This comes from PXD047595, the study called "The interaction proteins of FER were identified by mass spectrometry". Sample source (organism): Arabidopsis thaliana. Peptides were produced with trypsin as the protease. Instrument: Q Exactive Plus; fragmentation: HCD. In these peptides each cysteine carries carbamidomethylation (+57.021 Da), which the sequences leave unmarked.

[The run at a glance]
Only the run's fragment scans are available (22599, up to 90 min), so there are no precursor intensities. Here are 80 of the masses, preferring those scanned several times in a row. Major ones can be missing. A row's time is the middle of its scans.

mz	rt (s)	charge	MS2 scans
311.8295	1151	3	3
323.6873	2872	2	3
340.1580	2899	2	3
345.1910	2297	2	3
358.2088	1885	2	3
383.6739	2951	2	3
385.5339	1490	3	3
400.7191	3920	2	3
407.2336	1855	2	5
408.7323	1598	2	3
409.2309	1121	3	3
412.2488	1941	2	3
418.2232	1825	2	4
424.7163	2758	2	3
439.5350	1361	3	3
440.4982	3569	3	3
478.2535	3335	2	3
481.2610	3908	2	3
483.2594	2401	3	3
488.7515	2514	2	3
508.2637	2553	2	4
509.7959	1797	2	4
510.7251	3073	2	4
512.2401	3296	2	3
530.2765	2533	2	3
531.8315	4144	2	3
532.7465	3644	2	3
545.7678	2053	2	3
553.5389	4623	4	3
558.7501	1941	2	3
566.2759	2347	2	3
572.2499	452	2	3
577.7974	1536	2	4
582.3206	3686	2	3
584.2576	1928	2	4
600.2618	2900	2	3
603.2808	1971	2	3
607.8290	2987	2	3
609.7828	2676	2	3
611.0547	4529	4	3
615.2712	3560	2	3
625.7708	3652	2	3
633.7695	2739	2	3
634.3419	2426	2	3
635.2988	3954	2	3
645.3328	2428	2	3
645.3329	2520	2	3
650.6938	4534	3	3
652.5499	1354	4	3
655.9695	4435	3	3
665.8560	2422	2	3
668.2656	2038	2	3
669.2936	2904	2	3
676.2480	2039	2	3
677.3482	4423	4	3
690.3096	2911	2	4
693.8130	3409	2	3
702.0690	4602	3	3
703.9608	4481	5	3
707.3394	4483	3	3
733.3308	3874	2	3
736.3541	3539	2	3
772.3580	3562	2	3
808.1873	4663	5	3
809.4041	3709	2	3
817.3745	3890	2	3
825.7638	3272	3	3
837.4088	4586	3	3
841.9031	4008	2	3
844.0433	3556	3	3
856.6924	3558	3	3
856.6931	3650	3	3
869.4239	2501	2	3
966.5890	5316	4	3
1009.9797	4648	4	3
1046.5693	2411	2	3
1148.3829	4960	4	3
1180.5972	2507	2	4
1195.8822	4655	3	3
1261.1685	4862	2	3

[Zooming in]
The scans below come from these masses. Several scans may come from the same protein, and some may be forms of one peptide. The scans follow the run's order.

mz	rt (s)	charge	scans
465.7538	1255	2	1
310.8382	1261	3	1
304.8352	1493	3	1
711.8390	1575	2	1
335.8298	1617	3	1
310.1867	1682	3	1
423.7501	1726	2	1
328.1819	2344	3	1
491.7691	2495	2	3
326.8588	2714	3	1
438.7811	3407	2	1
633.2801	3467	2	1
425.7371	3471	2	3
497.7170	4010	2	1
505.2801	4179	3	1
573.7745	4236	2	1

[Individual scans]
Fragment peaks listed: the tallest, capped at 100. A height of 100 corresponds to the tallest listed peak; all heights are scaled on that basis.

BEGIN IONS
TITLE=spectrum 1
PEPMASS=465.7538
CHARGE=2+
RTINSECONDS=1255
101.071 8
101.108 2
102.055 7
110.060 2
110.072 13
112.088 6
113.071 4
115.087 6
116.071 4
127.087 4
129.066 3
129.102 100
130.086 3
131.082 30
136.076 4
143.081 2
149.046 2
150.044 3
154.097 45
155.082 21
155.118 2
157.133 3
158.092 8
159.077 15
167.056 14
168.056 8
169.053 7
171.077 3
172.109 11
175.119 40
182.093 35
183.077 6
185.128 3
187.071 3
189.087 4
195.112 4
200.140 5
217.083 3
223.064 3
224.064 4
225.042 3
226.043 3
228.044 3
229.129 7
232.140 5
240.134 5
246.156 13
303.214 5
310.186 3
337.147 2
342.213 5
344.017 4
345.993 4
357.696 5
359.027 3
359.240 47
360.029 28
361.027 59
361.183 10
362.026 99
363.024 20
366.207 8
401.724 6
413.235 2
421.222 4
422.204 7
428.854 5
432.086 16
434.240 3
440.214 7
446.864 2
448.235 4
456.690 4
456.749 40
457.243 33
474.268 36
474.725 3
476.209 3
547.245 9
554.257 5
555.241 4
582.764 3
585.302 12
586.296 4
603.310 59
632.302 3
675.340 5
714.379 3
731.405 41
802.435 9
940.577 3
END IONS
Fragment ions: {"y5+": 603.310, "y3+": 359.240, "y6+": 731.405, "prec-H2O++": 456.749, "y1+": 175.119, "y4+": 474.268, "b2-H2O+": 182.093, "b4+": 457.243, "y2+": 246.156, "y5-H2O+": 585.302, "a2+": 172.109, "y7+": 802.435, "y6++": 366.207, "a1+": 101.071, "y1-NH3+": 158.092, "b4-NH3+": 440.214, "y2-NH3+": 229.129, "imm(E)": 102.055, "y7++": 401.724, "imm(R-NH3)": 112.088, "b2-NH3+": 183.077, "y3-NH3+": 342.213, "AK internal": 200.140, "y6-NH3++": 357.696, "b5-H2O+": 554.257, "b5-NH3+": 555.241, "b3-H2O+": 310.186, "LA internal": 185.128, "LA-CO internal": 157.133, "y6-NH3+": 714.379, "imm(K)": 101.108}
Plausible peptides:
#1 QAKEDLAR (high, 99%)
Protein: Keratin, type II cytoskeletal 1 (KRT1, P04264, Homo sapiens) (or a close relative), a common contaminant

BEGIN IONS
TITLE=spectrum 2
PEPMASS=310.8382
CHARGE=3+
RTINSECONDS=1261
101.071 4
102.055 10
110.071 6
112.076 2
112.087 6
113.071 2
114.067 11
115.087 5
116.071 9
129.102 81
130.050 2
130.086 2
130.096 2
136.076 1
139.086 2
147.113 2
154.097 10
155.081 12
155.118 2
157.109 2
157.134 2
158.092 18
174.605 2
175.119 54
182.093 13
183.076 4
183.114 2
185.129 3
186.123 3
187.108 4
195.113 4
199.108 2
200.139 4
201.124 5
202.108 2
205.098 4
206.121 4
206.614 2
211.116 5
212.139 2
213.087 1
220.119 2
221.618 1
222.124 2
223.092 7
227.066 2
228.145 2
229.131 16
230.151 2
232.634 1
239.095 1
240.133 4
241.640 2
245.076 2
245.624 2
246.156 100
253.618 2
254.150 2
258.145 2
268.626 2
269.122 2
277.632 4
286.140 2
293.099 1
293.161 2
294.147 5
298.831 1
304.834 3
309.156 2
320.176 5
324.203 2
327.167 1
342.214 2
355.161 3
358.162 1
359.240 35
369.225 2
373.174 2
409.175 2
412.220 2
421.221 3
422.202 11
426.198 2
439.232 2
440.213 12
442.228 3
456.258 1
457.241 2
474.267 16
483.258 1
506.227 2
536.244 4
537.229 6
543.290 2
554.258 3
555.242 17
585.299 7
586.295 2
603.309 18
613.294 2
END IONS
The same neutral mass as scan 1, in a different charge state and at about the same time. Recurring here: that scan's b4+, y1+, y2+, y3+, y4+ and y5+.
Fragment ions: {"y2+": 246.156, "y1+": 175.119, "y3+": 359.240, "y1-NH3+": 158.092, "y5+": 603.309, "b5-NH3+": 555.242, "y2-NH3+": 229.131, "y4+": 474.267, "b2-H2O+": 182.093, "b4-NH3+": 440.213, "imm(E)": 102.055, "y5-H2O+": 585.299, "imm(R-NH3)": 112.087, "AK internal": 200.139, "a1+": 101.071, "b5-H2O++": 277.632, "KE-H2O internal": 240.133, "b2-NH3+": 183.076, "b5-H2O+": 554.258, "LA internal": 185.129, "prec-H2O+++": 304.834, "KED-H2O internal": 355.161, "ED internal": 245.076, "b4-H2O+": 439.232, "KE-CO internal": 230.151, "b4-H2O++": 220.119, "KE internal": 258.145, "y3-NH3+": 342.214, "b4+": 457.241, "y1-H2O+": 157.109, "KED internal": 373.174, "ED-H2O internal": 227.066, "LA-CO internal": 157.134, "y2-H2O+": 228.145, "EDL internal": 358.162, "y4-H2O+": 456.258}
Plausible peptides:
#1 QAKEDLAR (high, 99%)
Protein: Keratin, type II cytoskeletal 1 (KRT1, P04264, Homo sapiens) (or a close relative), a common contaminant

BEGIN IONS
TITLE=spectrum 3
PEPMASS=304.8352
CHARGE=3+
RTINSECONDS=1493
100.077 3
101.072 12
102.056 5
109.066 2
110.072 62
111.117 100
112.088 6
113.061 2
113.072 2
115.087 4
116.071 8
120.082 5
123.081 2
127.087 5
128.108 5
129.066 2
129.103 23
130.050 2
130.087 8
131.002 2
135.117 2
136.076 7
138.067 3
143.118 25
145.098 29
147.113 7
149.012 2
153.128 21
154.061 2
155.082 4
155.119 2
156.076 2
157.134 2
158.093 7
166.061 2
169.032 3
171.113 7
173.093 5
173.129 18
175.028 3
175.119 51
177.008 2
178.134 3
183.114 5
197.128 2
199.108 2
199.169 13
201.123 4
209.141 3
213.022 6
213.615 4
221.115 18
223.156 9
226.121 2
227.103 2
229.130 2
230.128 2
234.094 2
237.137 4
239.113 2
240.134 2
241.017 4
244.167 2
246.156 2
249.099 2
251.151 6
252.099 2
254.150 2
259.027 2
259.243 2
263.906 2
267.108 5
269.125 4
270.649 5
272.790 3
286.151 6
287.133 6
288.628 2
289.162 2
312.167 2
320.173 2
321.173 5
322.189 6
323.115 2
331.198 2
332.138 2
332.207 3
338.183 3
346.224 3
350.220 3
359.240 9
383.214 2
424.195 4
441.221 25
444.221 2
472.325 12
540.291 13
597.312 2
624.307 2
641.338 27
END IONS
Fragment ions: {"imm(H)": 110.072, "y1+": 175.119, "a2+": 145.098, "y5+": 641.338, "y3+": 441.221, "y3++": 221.115, "y4+": 540.291, "y1-NH3+": 158.093, "y2-H2O+": 286.151, "y2-NH3+": 287.133, "imm(R-NH3)": 112.088, "b2+": 173.093, "y4++": 270.649, "y5++": 321.173, "imm(E)": 102.056, "y3-NH3+": 424.195, "b2-H2O+": 155.082, "TVH internal": 338.183, "y5-NH3+": 624.307, "a3+": 244.167, "b3-H2O+": 254.150, "TVH-H2O internal": 320.173, "y5-H2O++": 312.167}
Plausible peptides:
#1 TAVTVHER (high, 98%)
Protein: Multicopper oxidase LPR2 (LPR2, Q949X9)

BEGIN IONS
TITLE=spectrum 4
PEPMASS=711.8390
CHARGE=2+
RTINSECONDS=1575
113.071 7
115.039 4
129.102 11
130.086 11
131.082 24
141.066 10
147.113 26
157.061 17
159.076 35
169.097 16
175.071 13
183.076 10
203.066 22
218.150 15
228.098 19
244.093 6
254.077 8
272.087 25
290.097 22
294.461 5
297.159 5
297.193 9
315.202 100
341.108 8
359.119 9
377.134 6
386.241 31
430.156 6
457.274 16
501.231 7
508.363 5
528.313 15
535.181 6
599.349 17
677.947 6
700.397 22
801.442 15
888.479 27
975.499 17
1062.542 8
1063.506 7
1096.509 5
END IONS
Fragment ions: {"y3+": 315.202, "b2+": 159.076, "y4+": 386.241, "y10+": 888.479, "y1+": 147.113, "SSD-H2O internal": 272.087, "a2+": 131.082, "SSD internal": 290.097, "y8+": 700.397, "SD internal": 203.066, "b3-H2O+": 228.098, "y7+": 599.349, "SS-H2O internal": 157.061, "AP internal": 169.097, "y5+": 457.274, "y9+": 801.442, "y6+": 528.313, "y2+": 218.150, "SS internal": 175.071, "y1-NH3+": 130.086, "y1-H2O+": 129.102, "b2-H2O+": 141.066, "y3-H2O+": 297.193, "y12+": 1062.542, "b5-H2O+": 430.156}
Plausible peptides:
#1 ASSDSSSTTAAAAPAK (high, 99%)
Protein: Photosystem I reaction center subunit IV B, chloroplastic (PSAE2, Q9S714)

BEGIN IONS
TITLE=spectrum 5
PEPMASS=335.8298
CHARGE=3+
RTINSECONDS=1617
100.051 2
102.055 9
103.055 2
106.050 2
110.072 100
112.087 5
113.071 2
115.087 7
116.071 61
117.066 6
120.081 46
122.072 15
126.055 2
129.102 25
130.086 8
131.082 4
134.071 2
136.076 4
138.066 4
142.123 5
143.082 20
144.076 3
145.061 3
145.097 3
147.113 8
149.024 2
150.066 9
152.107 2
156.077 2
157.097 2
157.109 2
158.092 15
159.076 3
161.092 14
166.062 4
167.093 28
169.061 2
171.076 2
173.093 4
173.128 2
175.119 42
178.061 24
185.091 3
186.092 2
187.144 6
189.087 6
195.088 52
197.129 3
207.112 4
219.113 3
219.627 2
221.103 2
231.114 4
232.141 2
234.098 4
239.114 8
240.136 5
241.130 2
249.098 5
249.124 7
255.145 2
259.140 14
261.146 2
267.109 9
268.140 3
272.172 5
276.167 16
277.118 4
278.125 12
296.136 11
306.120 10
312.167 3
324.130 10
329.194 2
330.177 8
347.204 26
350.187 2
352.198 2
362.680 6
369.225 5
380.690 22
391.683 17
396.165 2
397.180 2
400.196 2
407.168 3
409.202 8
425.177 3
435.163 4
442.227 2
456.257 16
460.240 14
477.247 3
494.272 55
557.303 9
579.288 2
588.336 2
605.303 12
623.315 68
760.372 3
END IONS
Fragment ions: {"imm(H)": 110.072, "y5+": 623.315, "y4+": 494.272, "GH internal": 195.088, "imm(F)": 120.081, "y1+": 175.119, "GH-CO internal": 167.093, "y3+": 347.204, "y6++": 380.690, "y2+": 276.167, "y1-NH3+": 158.092, "a2+": 161.092, "y2-NH3+": 259.140, "TGH-H2O internal": 278.125, "y5-H2O+": 605.303, "TGH internal": 296.136, "GHE internal": 324.130, "GHE-H2O internal": 306.120, "HE internal": 267.109, "imm(E)": 102.055, "HE-CO internal": 239.114, "y7++": 409.202, "y3-NH3+": 330.177, "EF-CO internal": 249.124, "b2+": 189.087, "imm(R-NH3)": 112.087, "HE-H2O internal": 249.098, "TG-CO internal": 131.082, "EF internal": 277.118, "AT internal": 173.093, "y4-NH3+": 477.247, "y6+": 760.372, "AT-CO internal": 145.097, "FA internal": 219.113, "TGHE internal": 425.177, "TG internal": 159.076, "y3-H2O+": 329.194, "b2-H2O+": 171.076, "y1-H2O+": 157.109, "y7-H2O++": 400.196}
Plausible peptides:
#1 STGHEFATR (high, 99%)
Protein: Small ribosomal subunit protein eS4z (RPS4A, Q93VH9) (or a close relative)

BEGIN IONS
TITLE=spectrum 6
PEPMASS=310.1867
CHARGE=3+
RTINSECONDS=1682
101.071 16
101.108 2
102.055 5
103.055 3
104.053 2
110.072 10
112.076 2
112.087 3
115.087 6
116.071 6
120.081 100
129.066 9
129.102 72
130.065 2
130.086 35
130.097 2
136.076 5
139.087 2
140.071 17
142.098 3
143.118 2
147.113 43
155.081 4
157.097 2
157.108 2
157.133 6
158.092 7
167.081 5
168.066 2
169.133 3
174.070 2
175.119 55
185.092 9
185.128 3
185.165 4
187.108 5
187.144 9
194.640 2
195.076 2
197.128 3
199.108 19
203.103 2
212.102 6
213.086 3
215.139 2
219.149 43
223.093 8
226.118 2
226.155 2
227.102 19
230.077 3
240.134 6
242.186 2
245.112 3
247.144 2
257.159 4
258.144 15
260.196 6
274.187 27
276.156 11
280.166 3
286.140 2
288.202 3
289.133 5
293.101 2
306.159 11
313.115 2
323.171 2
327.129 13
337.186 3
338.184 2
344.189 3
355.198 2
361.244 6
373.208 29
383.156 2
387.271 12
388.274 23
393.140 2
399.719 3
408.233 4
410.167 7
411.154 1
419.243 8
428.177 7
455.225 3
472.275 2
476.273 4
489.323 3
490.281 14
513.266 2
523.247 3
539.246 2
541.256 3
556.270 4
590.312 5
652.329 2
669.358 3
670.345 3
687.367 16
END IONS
Fragment ions: {"y1-H2O+": 129.102, "y1+": 147.113, "y1-NH3+": 130.086, "y6+": 687.367, "y3+": 361.244, "y2+": 260.196, "y5+": 590.312, "y7++": 408.233, "y4+": 476.273, "b6+": 669.358, "y6++": 344.189, "y7-NH3++": 399.719, "y6-NH3+": 670.345, "imm(K)": 101.108, "b6-NH3+": 652.329, "b2+": 242.186}
Plausible peptides:
#1 IKPNDTIK (high, 99%)
Protein: Small ribosomal subunit protein eS4z (RPS4A, Q93VH9) (or a close relative)

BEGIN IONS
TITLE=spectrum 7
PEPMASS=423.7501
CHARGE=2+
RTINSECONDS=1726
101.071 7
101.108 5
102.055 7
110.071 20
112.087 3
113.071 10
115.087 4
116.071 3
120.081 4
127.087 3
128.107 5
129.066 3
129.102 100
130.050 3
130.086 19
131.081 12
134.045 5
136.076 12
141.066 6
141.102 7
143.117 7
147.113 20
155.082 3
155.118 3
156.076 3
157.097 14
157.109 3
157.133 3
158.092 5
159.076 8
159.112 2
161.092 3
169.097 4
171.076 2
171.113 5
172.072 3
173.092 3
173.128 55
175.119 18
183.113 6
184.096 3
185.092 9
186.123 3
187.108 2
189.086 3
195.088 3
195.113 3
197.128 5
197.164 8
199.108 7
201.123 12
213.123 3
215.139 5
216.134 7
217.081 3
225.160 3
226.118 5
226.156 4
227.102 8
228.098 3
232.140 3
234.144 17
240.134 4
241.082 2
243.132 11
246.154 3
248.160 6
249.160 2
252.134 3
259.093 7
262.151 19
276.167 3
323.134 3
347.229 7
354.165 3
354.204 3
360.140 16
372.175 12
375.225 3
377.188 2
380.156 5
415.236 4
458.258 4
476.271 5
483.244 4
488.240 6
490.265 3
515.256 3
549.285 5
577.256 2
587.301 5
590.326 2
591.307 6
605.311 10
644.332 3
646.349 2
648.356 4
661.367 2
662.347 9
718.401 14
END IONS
Fragment ions: {"y1-H2O+": 129.102, "y1+": 147.113, "y1-NH3+": 130.086, "y2+": 234.144, "y6+": 718.401, "y5+": 605.311, "y3+": 347.229, "imm(E)": 102.055, "y2-H2O+": 216.134, "y4+": 476.271, "y5-H2O+": 587.301, "a1+": 101.108, "prec-NH3++": 415.236, "b4-NH3+": 483.244, "y4-H2O+": 458.258, "b2-NH3+": 225.160, "b3-NH3+": 354.204}
Plausible peptides:
#1 KIEELSK (fairly high, 90%)

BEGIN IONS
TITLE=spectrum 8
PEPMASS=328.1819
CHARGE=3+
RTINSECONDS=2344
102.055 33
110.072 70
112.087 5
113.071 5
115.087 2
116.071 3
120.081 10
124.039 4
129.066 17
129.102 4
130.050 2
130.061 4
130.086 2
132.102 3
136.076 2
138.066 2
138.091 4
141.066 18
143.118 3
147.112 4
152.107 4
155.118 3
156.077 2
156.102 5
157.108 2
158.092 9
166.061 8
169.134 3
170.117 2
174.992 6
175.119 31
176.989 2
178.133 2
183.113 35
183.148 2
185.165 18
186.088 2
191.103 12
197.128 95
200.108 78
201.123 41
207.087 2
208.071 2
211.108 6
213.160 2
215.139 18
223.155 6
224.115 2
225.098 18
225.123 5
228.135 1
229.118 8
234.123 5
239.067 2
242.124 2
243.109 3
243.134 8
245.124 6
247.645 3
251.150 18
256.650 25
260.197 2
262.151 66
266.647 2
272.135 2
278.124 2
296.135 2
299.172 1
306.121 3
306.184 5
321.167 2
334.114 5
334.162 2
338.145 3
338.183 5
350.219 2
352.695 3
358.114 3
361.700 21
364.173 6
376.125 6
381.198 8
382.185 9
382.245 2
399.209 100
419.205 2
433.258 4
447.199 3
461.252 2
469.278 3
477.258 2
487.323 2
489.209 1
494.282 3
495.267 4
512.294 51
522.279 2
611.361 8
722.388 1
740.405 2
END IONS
Fragment ions: {"y3+": 399.209, "y3++": 200.108, "imm(H)": 110.072, "y2+": 262.151, "y4+": 512.294, "EV-CO internal": 201.123, "a1+": 102.055, "y1+": 175.119, "y4++": 256.650, "y6-H2O++": 361.700, "HS internal": 225.098, "IH internal": 251.150, "a2+": 215.139, "VI-CO internal": 185.165, "y3-H2O++": 191.103, "y1-NH3+": 158.092, "y3-NH3+": 382.185, "EV internal": 229.118, "y3-H2O+": 381.198, "y5+": 611.361, "b2+": 243.134, "IH-CO internal": 223.155, "EV-H2O internal": 211.108, "y2-NH3+": 245.124, "b2-H2O+": 225.123, "IHS internal": 338.183, "imm(R-NH3)": 112.087, "y5++": 306.184, "y4-NH3+": 495.267, "y4-H2O++": 247.645, "y4-H2O+": 494.282, "VI internal": 213.160, "y6+": 740.405, "VIH internal": 350.219, "y1-H2O+": 157.108, "HS-H2O internal": 207.087, "y6-H2O+": 722.388}
Plausible peptides:
#1 ELEVIHSR (high, 99%)
Protein: Chlorophyll a-b binding protein 2, chloroplastic (LHCB1.1, P0CJ48) (or a close relative)

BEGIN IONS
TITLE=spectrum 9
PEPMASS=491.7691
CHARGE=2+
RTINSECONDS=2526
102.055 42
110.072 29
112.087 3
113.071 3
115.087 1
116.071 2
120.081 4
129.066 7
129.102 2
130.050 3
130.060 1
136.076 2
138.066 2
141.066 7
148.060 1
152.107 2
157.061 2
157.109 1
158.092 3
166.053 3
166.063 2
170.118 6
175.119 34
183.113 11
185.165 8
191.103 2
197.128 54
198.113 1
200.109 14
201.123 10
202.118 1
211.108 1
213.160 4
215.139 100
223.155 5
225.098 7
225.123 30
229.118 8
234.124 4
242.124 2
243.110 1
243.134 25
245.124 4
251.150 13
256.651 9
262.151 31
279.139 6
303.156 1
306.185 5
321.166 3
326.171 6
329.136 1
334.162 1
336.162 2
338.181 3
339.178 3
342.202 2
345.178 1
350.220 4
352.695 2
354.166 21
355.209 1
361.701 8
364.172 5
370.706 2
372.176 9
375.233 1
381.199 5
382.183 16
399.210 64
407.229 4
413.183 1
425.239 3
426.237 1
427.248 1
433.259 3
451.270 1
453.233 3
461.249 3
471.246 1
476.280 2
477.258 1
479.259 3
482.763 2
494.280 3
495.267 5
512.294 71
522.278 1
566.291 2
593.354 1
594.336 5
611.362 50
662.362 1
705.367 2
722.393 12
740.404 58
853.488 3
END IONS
The same neutral mass as scan 8, in a different charge state, but 3 min later. Shared peaks include scan 8's y1+, y2+, y3+, y4+, y4++, y5+, y5++ and y6+.
Fragment ions: {"a2+": 215.139, "y4+": 512.294, "y3+": 399.210, "y6+": 740.404, "y5+": 611.362, "a1+": 102.055, "y1+": 175.119, "y2+": 262.151, "b2-H2O+": 225.123, "imm(H)": 110.072, "b2+": 243.134, "b3-H2O+": 354.166, "y3-NH3+": 382.183, "IH internal": 251.150, "y6-H2O+": 722.393, "EV-CO internal": 201.123, "b3+": 372.176, "y4++": 256.651, "y6-H2O++": 361.701, "VI-CO internal": 185.165, "EV internal": 229.118, "HS internal": 225.098, "y4-NH3+": 495.267, "IH-CO internal": 223.155, "y5-NH3+": 594.336, "y5++": 306.185, "y3-H2O+": 381.199, "y2-NH3+": 245.124, "VI internal": 213.160, "VIH internal": 350.220, "y1-NH3+": 158.092, "y7+": 853.488, "b4-H2O+": 453.233, "y4-H2O+": 494.280, "imm(R-NH3)": 112.087, "IHS internal": 338.181, "EVIH internal": 479.259, "LEV internal": 342.202, "prec-H2O++": 482.763, "y6++": 370.706, "y1-H2O+": 157.109, "y7++": 427.248, "y5-H2O+": 593.354, "b4+": 471.246, "EV-H2O internal": 211.108}
Plausible peptides:
#1 ELEVIHSR (high, 99%)
Protein: Chlorophyll a-b binding protein 2, chloroplastic (LHCB1.1, P0CJ48) (or a close relative)

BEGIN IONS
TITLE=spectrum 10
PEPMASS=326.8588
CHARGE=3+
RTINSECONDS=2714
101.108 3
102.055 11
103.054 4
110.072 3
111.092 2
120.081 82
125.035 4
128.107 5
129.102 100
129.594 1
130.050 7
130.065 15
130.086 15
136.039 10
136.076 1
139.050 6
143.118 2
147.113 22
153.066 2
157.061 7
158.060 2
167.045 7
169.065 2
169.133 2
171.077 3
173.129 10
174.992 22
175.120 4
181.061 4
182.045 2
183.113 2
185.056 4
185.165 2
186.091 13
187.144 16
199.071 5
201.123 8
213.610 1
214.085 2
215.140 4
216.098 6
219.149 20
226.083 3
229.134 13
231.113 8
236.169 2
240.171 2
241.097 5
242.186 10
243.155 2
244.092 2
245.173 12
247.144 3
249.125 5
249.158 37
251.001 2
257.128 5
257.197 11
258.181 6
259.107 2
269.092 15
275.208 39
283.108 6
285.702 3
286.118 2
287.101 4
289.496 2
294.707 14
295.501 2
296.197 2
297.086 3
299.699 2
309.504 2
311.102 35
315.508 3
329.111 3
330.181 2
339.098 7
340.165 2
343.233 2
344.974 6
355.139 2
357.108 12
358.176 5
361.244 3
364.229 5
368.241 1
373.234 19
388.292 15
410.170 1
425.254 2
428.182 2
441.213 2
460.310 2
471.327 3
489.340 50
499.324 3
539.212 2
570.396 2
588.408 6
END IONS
Fragment ions: {"y1-H2O+": 129.102, "imm(F)": 120.081, "y4+": 489.340, "y2+": 275.208, "y1+": 147.113, "y1-NH3+": 130.086, "y3+": 388.292, "y5++": 294.707, "y4++": 245.173, "imm(E)": 102.055, "y2-H2O+": 257.197, "y2-NH3+": 258.181, "y5+": 588.408, "a2+": 216.098, "y4-H2O+": 471.327, "imm(K)": 101.108, "b2-H2O+": 226.083, "y5-H2O++": 285.702, "b2+": 244.092, "y4-H2O++": 236.169, "TLK internal": 343.233, "y5-H2O+": 570.396, "y6++": 368.241, "y2-NH3++": 129.594}
Plausible peptides:
#1 NEFVTLKK (low, 50%)
#2 NEFVTIKK (low, 50%)
I/L variants: identical fragment masses.
Protein: Keratin, type II cytoskeletal 1 (KRT1, P04264, Homo sapiens) (or a close relative), a common contaminant

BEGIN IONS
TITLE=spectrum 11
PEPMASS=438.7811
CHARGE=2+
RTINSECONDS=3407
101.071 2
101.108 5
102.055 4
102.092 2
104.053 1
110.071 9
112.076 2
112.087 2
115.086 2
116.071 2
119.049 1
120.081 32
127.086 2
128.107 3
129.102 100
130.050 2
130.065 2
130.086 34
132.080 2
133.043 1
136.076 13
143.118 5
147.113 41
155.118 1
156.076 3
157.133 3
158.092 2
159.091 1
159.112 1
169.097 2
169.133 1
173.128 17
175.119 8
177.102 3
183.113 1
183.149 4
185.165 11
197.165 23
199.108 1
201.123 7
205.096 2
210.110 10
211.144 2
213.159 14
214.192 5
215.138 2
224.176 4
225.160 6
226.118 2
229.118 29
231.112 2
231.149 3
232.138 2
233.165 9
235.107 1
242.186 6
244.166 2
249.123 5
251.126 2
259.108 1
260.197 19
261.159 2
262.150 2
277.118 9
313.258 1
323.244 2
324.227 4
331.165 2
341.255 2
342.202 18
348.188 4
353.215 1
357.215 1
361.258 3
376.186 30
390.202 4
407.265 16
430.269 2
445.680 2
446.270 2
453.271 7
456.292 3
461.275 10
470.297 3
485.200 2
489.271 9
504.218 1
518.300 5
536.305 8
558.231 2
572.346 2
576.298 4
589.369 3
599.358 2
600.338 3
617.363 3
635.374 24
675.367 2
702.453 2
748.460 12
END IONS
Fragment ions: {"y1-H2O+": 129.102, "y1+": 147.113, "y1-NH3+": 130.086, "imm(F)": 120.081, "VEF internal": 376.186, "y5+": 635.374, "y2+": 260.197, "IVE internal": 342.202, "y3+": 407.265, "y6+": 748.460, "IVEF internal": 489.271, "y4+": 536.305, "b4-NH3+": 453.271, "b2+": 242.186, "b2-NH3+": 225.160, "a1+": 101.108, "a2+": 214.192, "y4-H2O+": 518.300, "b2-H2O+": 224.176, "EFI internal": 390.202, "b3-NH3+": 324.227, "imm(E)": 102.055, "b4+": 470.297, "a5+": 589.369, "b5-NH3+": 600.338, "b5+": 617.363, "prec-NH3++": 430.269, "b3+": 341.255, "b5-H2O+": 599.358, "b3-H2O+": 323.244, "a3+": 313.258, "b6-NH3++": 357.215}
Plausible peptides:
#1 KIVEFIK (high, 99%)
Protein: Small ribosomal subunit protein eS4z (RPS4A, Q93VH9) (or a close relative)

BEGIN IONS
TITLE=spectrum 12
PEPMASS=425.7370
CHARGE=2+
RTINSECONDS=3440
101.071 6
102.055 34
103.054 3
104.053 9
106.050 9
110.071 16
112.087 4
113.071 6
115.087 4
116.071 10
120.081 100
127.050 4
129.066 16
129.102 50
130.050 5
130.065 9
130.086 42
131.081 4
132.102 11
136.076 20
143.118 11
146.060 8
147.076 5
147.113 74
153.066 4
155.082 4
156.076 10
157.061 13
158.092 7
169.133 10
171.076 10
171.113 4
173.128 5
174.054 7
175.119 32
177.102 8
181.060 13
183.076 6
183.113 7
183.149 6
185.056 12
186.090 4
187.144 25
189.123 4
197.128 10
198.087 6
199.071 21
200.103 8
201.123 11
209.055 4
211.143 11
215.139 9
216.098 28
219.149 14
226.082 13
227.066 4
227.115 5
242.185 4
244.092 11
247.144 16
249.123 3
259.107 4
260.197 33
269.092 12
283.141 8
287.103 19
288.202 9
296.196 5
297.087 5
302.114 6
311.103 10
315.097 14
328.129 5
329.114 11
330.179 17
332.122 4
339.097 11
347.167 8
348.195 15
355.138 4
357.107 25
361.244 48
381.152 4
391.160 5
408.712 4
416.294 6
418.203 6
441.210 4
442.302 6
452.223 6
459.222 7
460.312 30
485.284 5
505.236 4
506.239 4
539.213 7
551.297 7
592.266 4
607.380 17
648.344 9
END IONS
Fragment ions: {"imm(F)": 120.081, "y1+": 147.113, "y1-H2O+": 129.102, "y3+": 361.244, "y1-NH3+": 130.086, "imm(E)": 102.055, "y2+": 260.197, "y4+": 460.312, "a2+": 216.098, "y5+": 607.380, "b2-H2O+": 226.082, "b2+": 244.092, "y4-H2O+": 442.302, "b3+": 391.160, "b2-NH3+": 227.066, "y2-H2O+": 242.185}
Plausible peptides:
#1 NEFVTLK (low, 50%)
#2 NEFVTIK (low, 50%)
I/L variants: identical fragment masses.
Protein: Keratin, type II cytoskeletal 1 (KRT1, P04264, Homo sapiens) (or a close relative), a common contaminant

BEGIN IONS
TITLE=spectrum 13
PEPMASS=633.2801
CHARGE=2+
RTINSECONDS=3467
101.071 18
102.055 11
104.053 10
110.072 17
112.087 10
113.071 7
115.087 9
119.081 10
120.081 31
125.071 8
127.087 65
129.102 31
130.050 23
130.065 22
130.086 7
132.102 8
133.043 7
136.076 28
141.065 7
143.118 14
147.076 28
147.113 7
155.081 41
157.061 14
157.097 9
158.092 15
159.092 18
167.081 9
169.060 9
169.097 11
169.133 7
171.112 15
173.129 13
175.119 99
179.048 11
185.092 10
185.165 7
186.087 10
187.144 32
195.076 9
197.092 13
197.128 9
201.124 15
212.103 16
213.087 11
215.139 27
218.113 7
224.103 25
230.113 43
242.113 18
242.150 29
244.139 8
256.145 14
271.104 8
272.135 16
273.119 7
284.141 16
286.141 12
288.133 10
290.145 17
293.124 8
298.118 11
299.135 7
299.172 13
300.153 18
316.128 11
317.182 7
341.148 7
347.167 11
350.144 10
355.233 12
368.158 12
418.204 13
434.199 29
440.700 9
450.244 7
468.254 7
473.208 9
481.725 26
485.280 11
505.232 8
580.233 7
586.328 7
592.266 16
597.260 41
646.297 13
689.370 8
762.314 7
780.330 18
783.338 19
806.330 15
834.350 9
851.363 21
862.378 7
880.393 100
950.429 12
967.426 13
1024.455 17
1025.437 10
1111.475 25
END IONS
Fragment ions: {"y7+": 880.393, "y1+": 175.119, "a2+": 127.087, "b2+": 155.081, "y5+": 597.260, "y4+": 434.199, "imm(Y)": 136.076, "b3-H2O+": 224.103, "y10+": 1111.475, "y6+": 783.338, "imm(W)": 159.092, "b3+": 242.113, "y2+": 290.145, "y9+": 1024.455, "y2-H2O+": 272.135, "y1-NH3+": 158.092, "y8+": 967.426, "b5-H2O+": 368.158, "imm(R-NH3)": 112.087, "y7++": 440.700, "y7-H2O+": 862.378, "b4+": 299.135, "y5-NH3+": 580.233, "y2-NH3+": 273.119}
Plausible peptides:
#1 GPSGSPWYGSDR (high, 99%)
Protein: Chlorophyll a-b binding protein 2, chloroplastic (LHCB1.1, P0CJ48) (or a close relative)

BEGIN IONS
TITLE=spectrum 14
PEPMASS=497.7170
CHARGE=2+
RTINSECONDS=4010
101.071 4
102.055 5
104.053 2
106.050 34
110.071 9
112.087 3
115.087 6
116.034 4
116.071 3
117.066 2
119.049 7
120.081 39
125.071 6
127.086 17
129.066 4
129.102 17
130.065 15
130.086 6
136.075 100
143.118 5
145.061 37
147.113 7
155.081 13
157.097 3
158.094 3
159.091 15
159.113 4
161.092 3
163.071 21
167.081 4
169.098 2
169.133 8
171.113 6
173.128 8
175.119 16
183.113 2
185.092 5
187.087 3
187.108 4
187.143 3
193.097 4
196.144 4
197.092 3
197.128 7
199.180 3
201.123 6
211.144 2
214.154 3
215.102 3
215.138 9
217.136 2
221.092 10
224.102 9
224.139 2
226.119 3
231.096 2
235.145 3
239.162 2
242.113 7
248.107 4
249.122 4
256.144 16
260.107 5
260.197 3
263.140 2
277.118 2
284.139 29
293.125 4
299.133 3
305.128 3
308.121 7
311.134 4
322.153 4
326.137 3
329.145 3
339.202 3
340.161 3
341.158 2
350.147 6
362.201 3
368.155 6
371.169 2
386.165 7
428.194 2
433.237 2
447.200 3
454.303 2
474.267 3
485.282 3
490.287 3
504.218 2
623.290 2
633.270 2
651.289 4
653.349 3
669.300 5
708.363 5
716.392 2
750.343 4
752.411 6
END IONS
Against scan 13, this peptide measures about 271.13 Da lighter. Shared peaks include that scan's b2+, b3+ and b4+. Moved by the same mass: scan 13's y4+ to 163.071 (y2+ here), y5+ to 326.137 (y3+ here).
Fragment ions: {"imm(Y)": 136.075, "y2-H2O+": 145.061, "y1+": 106.050, "y2+": 163.071, "a2+": 127.086, "imm(W)": 159.091, "b2+": 155.081, "b3-H2O+": 224.102, "y3-H2O+": 308.121, "b5+": 386.165, "b3+": 242.113, "b5-H2O+": 368.155, "b7+": 669.300, "b7-H2O+": 651.289, "PWY internal": 447.200, "PSGS internal": 329.145, "y3+": 326.137, "b4+": 299.133, "GSPW internal": 428.194, "SPW internal": 371.169}
Plausible peptides:
#1 GPSGSPWYGS (high, 99%)
Protein: Chlorophyll a-b binding protein 2, chloroplastic (LHCB1.1, P0CJ48) (or a close relative)

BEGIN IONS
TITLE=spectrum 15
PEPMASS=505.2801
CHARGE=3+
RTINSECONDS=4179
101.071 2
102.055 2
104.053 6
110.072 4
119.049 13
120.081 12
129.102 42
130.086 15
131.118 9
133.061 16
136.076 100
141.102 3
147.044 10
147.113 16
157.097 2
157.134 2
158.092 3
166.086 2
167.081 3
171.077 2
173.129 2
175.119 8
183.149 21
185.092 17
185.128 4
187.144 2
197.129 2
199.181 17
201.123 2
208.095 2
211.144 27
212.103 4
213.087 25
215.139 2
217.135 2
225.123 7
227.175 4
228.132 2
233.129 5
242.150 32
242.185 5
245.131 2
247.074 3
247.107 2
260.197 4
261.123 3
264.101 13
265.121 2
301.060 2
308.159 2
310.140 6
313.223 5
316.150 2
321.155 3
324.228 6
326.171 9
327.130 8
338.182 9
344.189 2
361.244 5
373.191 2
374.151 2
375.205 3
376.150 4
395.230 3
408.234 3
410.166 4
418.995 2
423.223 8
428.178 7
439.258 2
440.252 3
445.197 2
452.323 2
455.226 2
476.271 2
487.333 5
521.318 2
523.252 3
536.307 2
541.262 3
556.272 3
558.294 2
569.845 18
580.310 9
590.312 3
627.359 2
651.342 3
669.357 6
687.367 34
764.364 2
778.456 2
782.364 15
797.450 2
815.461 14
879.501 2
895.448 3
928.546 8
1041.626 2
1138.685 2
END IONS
Compared with scan 6, this peptide measures about 585.28 Da heavier. The peaks in common include that scan's y1+, y2+, y3+, y4+, y5+, y6+, y6++ and y7++.
Fragment ions: {"imm(Y)": 136.076, "y1-H2O+": 129.102, "y6+": 687.367, "y10++": 569.845, "y1+": 147.113, "y1-NH3+": 130.086, "y7+": 815.461, "DPL internal": 326.171, "y8+": 928.546, "PDPL internal": 423.223, "PND internal": 327.130, "PNDT internal": 428.178, "PLI internal": 324.228, "PDP internal": 310.140, "y6-H2O+": 669.357, "a2+": 233.129, "y2-H2O+": 242.185, "y3+": 361.244, "b3+": 376.150, "y2+": 260.197, "PNDTI internal": 541.262, "y7++": 408.234, "b2+": 261.123, "y5+": 590.312, "y10+": 1138.685, "y9+": 1041.626, "y9++": 521.318, "PLIK internal": 452.323, "y4+": 476.271, "y7-H2O+": 797.450, "KPND internal": 455.226, "PDPLI internal": 536.307, "DPLI internal": 439.258, "y6++": 344.189, "y11++": 627.359}
Plausible peptides:
#1 YPDPLIKPNDTIK (high, 99%)
Protein: Small ribosomal subunit protein eS4z (RPS4A, Q93VH9) (or a close relative)

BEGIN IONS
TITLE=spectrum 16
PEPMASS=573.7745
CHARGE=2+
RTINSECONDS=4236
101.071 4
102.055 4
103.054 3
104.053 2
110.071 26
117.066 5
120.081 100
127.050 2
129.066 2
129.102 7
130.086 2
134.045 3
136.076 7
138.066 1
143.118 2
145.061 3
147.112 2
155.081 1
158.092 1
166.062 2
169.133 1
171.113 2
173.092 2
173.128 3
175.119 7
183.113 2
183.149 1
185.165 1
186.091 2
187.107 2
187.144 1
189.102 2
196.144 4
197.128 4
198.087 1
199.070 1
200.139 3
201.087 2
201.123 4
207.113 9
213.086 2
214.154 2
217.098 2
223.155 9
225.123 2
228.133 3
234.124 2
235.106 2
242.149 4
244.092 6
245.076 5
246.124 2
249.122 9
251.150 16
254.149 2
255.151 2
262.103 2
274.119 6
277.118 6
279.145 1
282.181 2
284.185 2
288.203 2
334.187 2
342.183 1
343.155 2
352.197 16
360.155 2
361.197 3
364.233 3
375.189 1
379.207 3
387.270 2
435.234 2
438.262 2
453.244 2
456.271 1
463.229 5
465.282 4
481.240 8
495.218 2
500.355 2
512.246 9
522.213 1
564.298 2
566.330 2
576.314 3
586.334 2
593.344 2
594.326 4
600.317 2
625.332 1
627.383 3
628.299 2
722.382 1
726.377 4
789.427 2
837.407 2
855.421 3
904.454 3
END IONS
Fragment ions: {"imm(F)": 120.081, "imm(H)": 110.071, "TIH internal": 352.197, "IH internal": 251.150, "IH-CO internal": 223.155, "FE-CO internal": 249.122, "SF-CO internal": 207.113, "y4+": 512.246, "ETIH internal": 481.240, "FE internal": 277.118, "b3-H2O+": 274.119, "y2-H2O+": 244.092, "a2+": 117.066, "y2-NH3+": 245.076, "TIHI internal": 465.282, "IQ internal": 242.149, "y6+": 726.377, "imm(E)": 102.055, "imm(Q)": 101.071, "b2+": 145.061, "IHI internal": 364.233, "y1+": 134.045, "y7+": 855.421, "HIQ internal": 379.207, "IQ-CO internal": 214.154, "y2+": 262.103, "TIH-H2O internal": 334.187, "y4-NH3+": 495.218, "SF internal": 235.106, "SF-H2O internal": 217.098, "y7-H2O+": 837.407, "b2-H2O+": 127.050, "y5+": 625.332, "y3+": 375.189}
Plausible peptides:
#1 GSFETIHIQD (high, 99%)
Protein: Small ribosomal subunit protein eS4z (RPS4A, Q93VH9) (or a close relative)

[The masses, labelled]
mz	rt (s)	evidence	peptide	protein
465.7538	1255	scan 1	QAKEDLAR	KRT1 of Homo sapiens (or a close relative), a contaminant
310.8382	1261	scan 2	QAKEDLAR	KRT1 of Homo sapiens (or a close relative), a contaminant
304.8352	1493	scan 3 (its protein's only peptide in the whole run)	TAVTVHER	LPR2 (rests on one peptide)
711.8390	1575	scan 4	ASSDSSSTTAAAAPAK	PSAE2
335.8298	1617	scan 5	STGHEFATR	RPS4A (or a close relative)
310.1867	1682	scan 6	IKPNDTIK	RPS4A (or a close relative)
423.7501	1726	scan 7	KIEELSK	-
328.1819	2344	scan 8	ELEVIHSR	LHCB1.1 (or a close relative)
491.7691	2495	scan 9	ELEVIHSR	LHCB1.1 (or a close relative)
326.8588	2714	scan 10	NEFVTLKK (I or L uncertain)	KRT1 of Homo sapiens (or a close relative), a contaminant
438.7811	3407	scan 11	KIVEFIK	RPS4A (or a close relative)
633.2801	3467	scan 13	GPSGSPWYGSDR	LHCB1.1 (or a close relative)
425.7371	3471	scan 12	NEFVTLK (I or L uncertain)	KRT1 of Homo sapiens (or a close relative), a contaminant
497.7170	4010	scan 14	GPSGSPWYGS	LHCB1.1 (or a close relative)
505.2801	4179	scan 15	YPDPLIKPNDTIK	RPS4A (or a close relative)
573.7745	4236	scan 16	GSFETIHIQD	RPS4A (or a close relative)

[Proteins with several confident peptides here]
- Scans 1, 2, 10 and 12: 3 peptides of Keratin, type II cytoskeletal 1 (KRT1, P04264, Homo sapiens), a common contaminant. These scans cover residues 282-289 and 453-460 of its 644 residues.
- Scans 5, 6, 11, 15 and 16: 5 peptides of Small ribosomal subunit protein eS4z (RPS4A, Q93VH9). These scans cover residues 149-161, 168-174 and 203-221 of its 261 residues. Each could also come from a close relative.
- Scans 8, 9, 13 and 14: 3 peptides of Chlorophyll a-b binding protein 2, chloroplastic (LHCB1.1, P0CJ48). These scans cover residues 44-55 and 97-104 of its 267 residues. Each could also come from a close relative.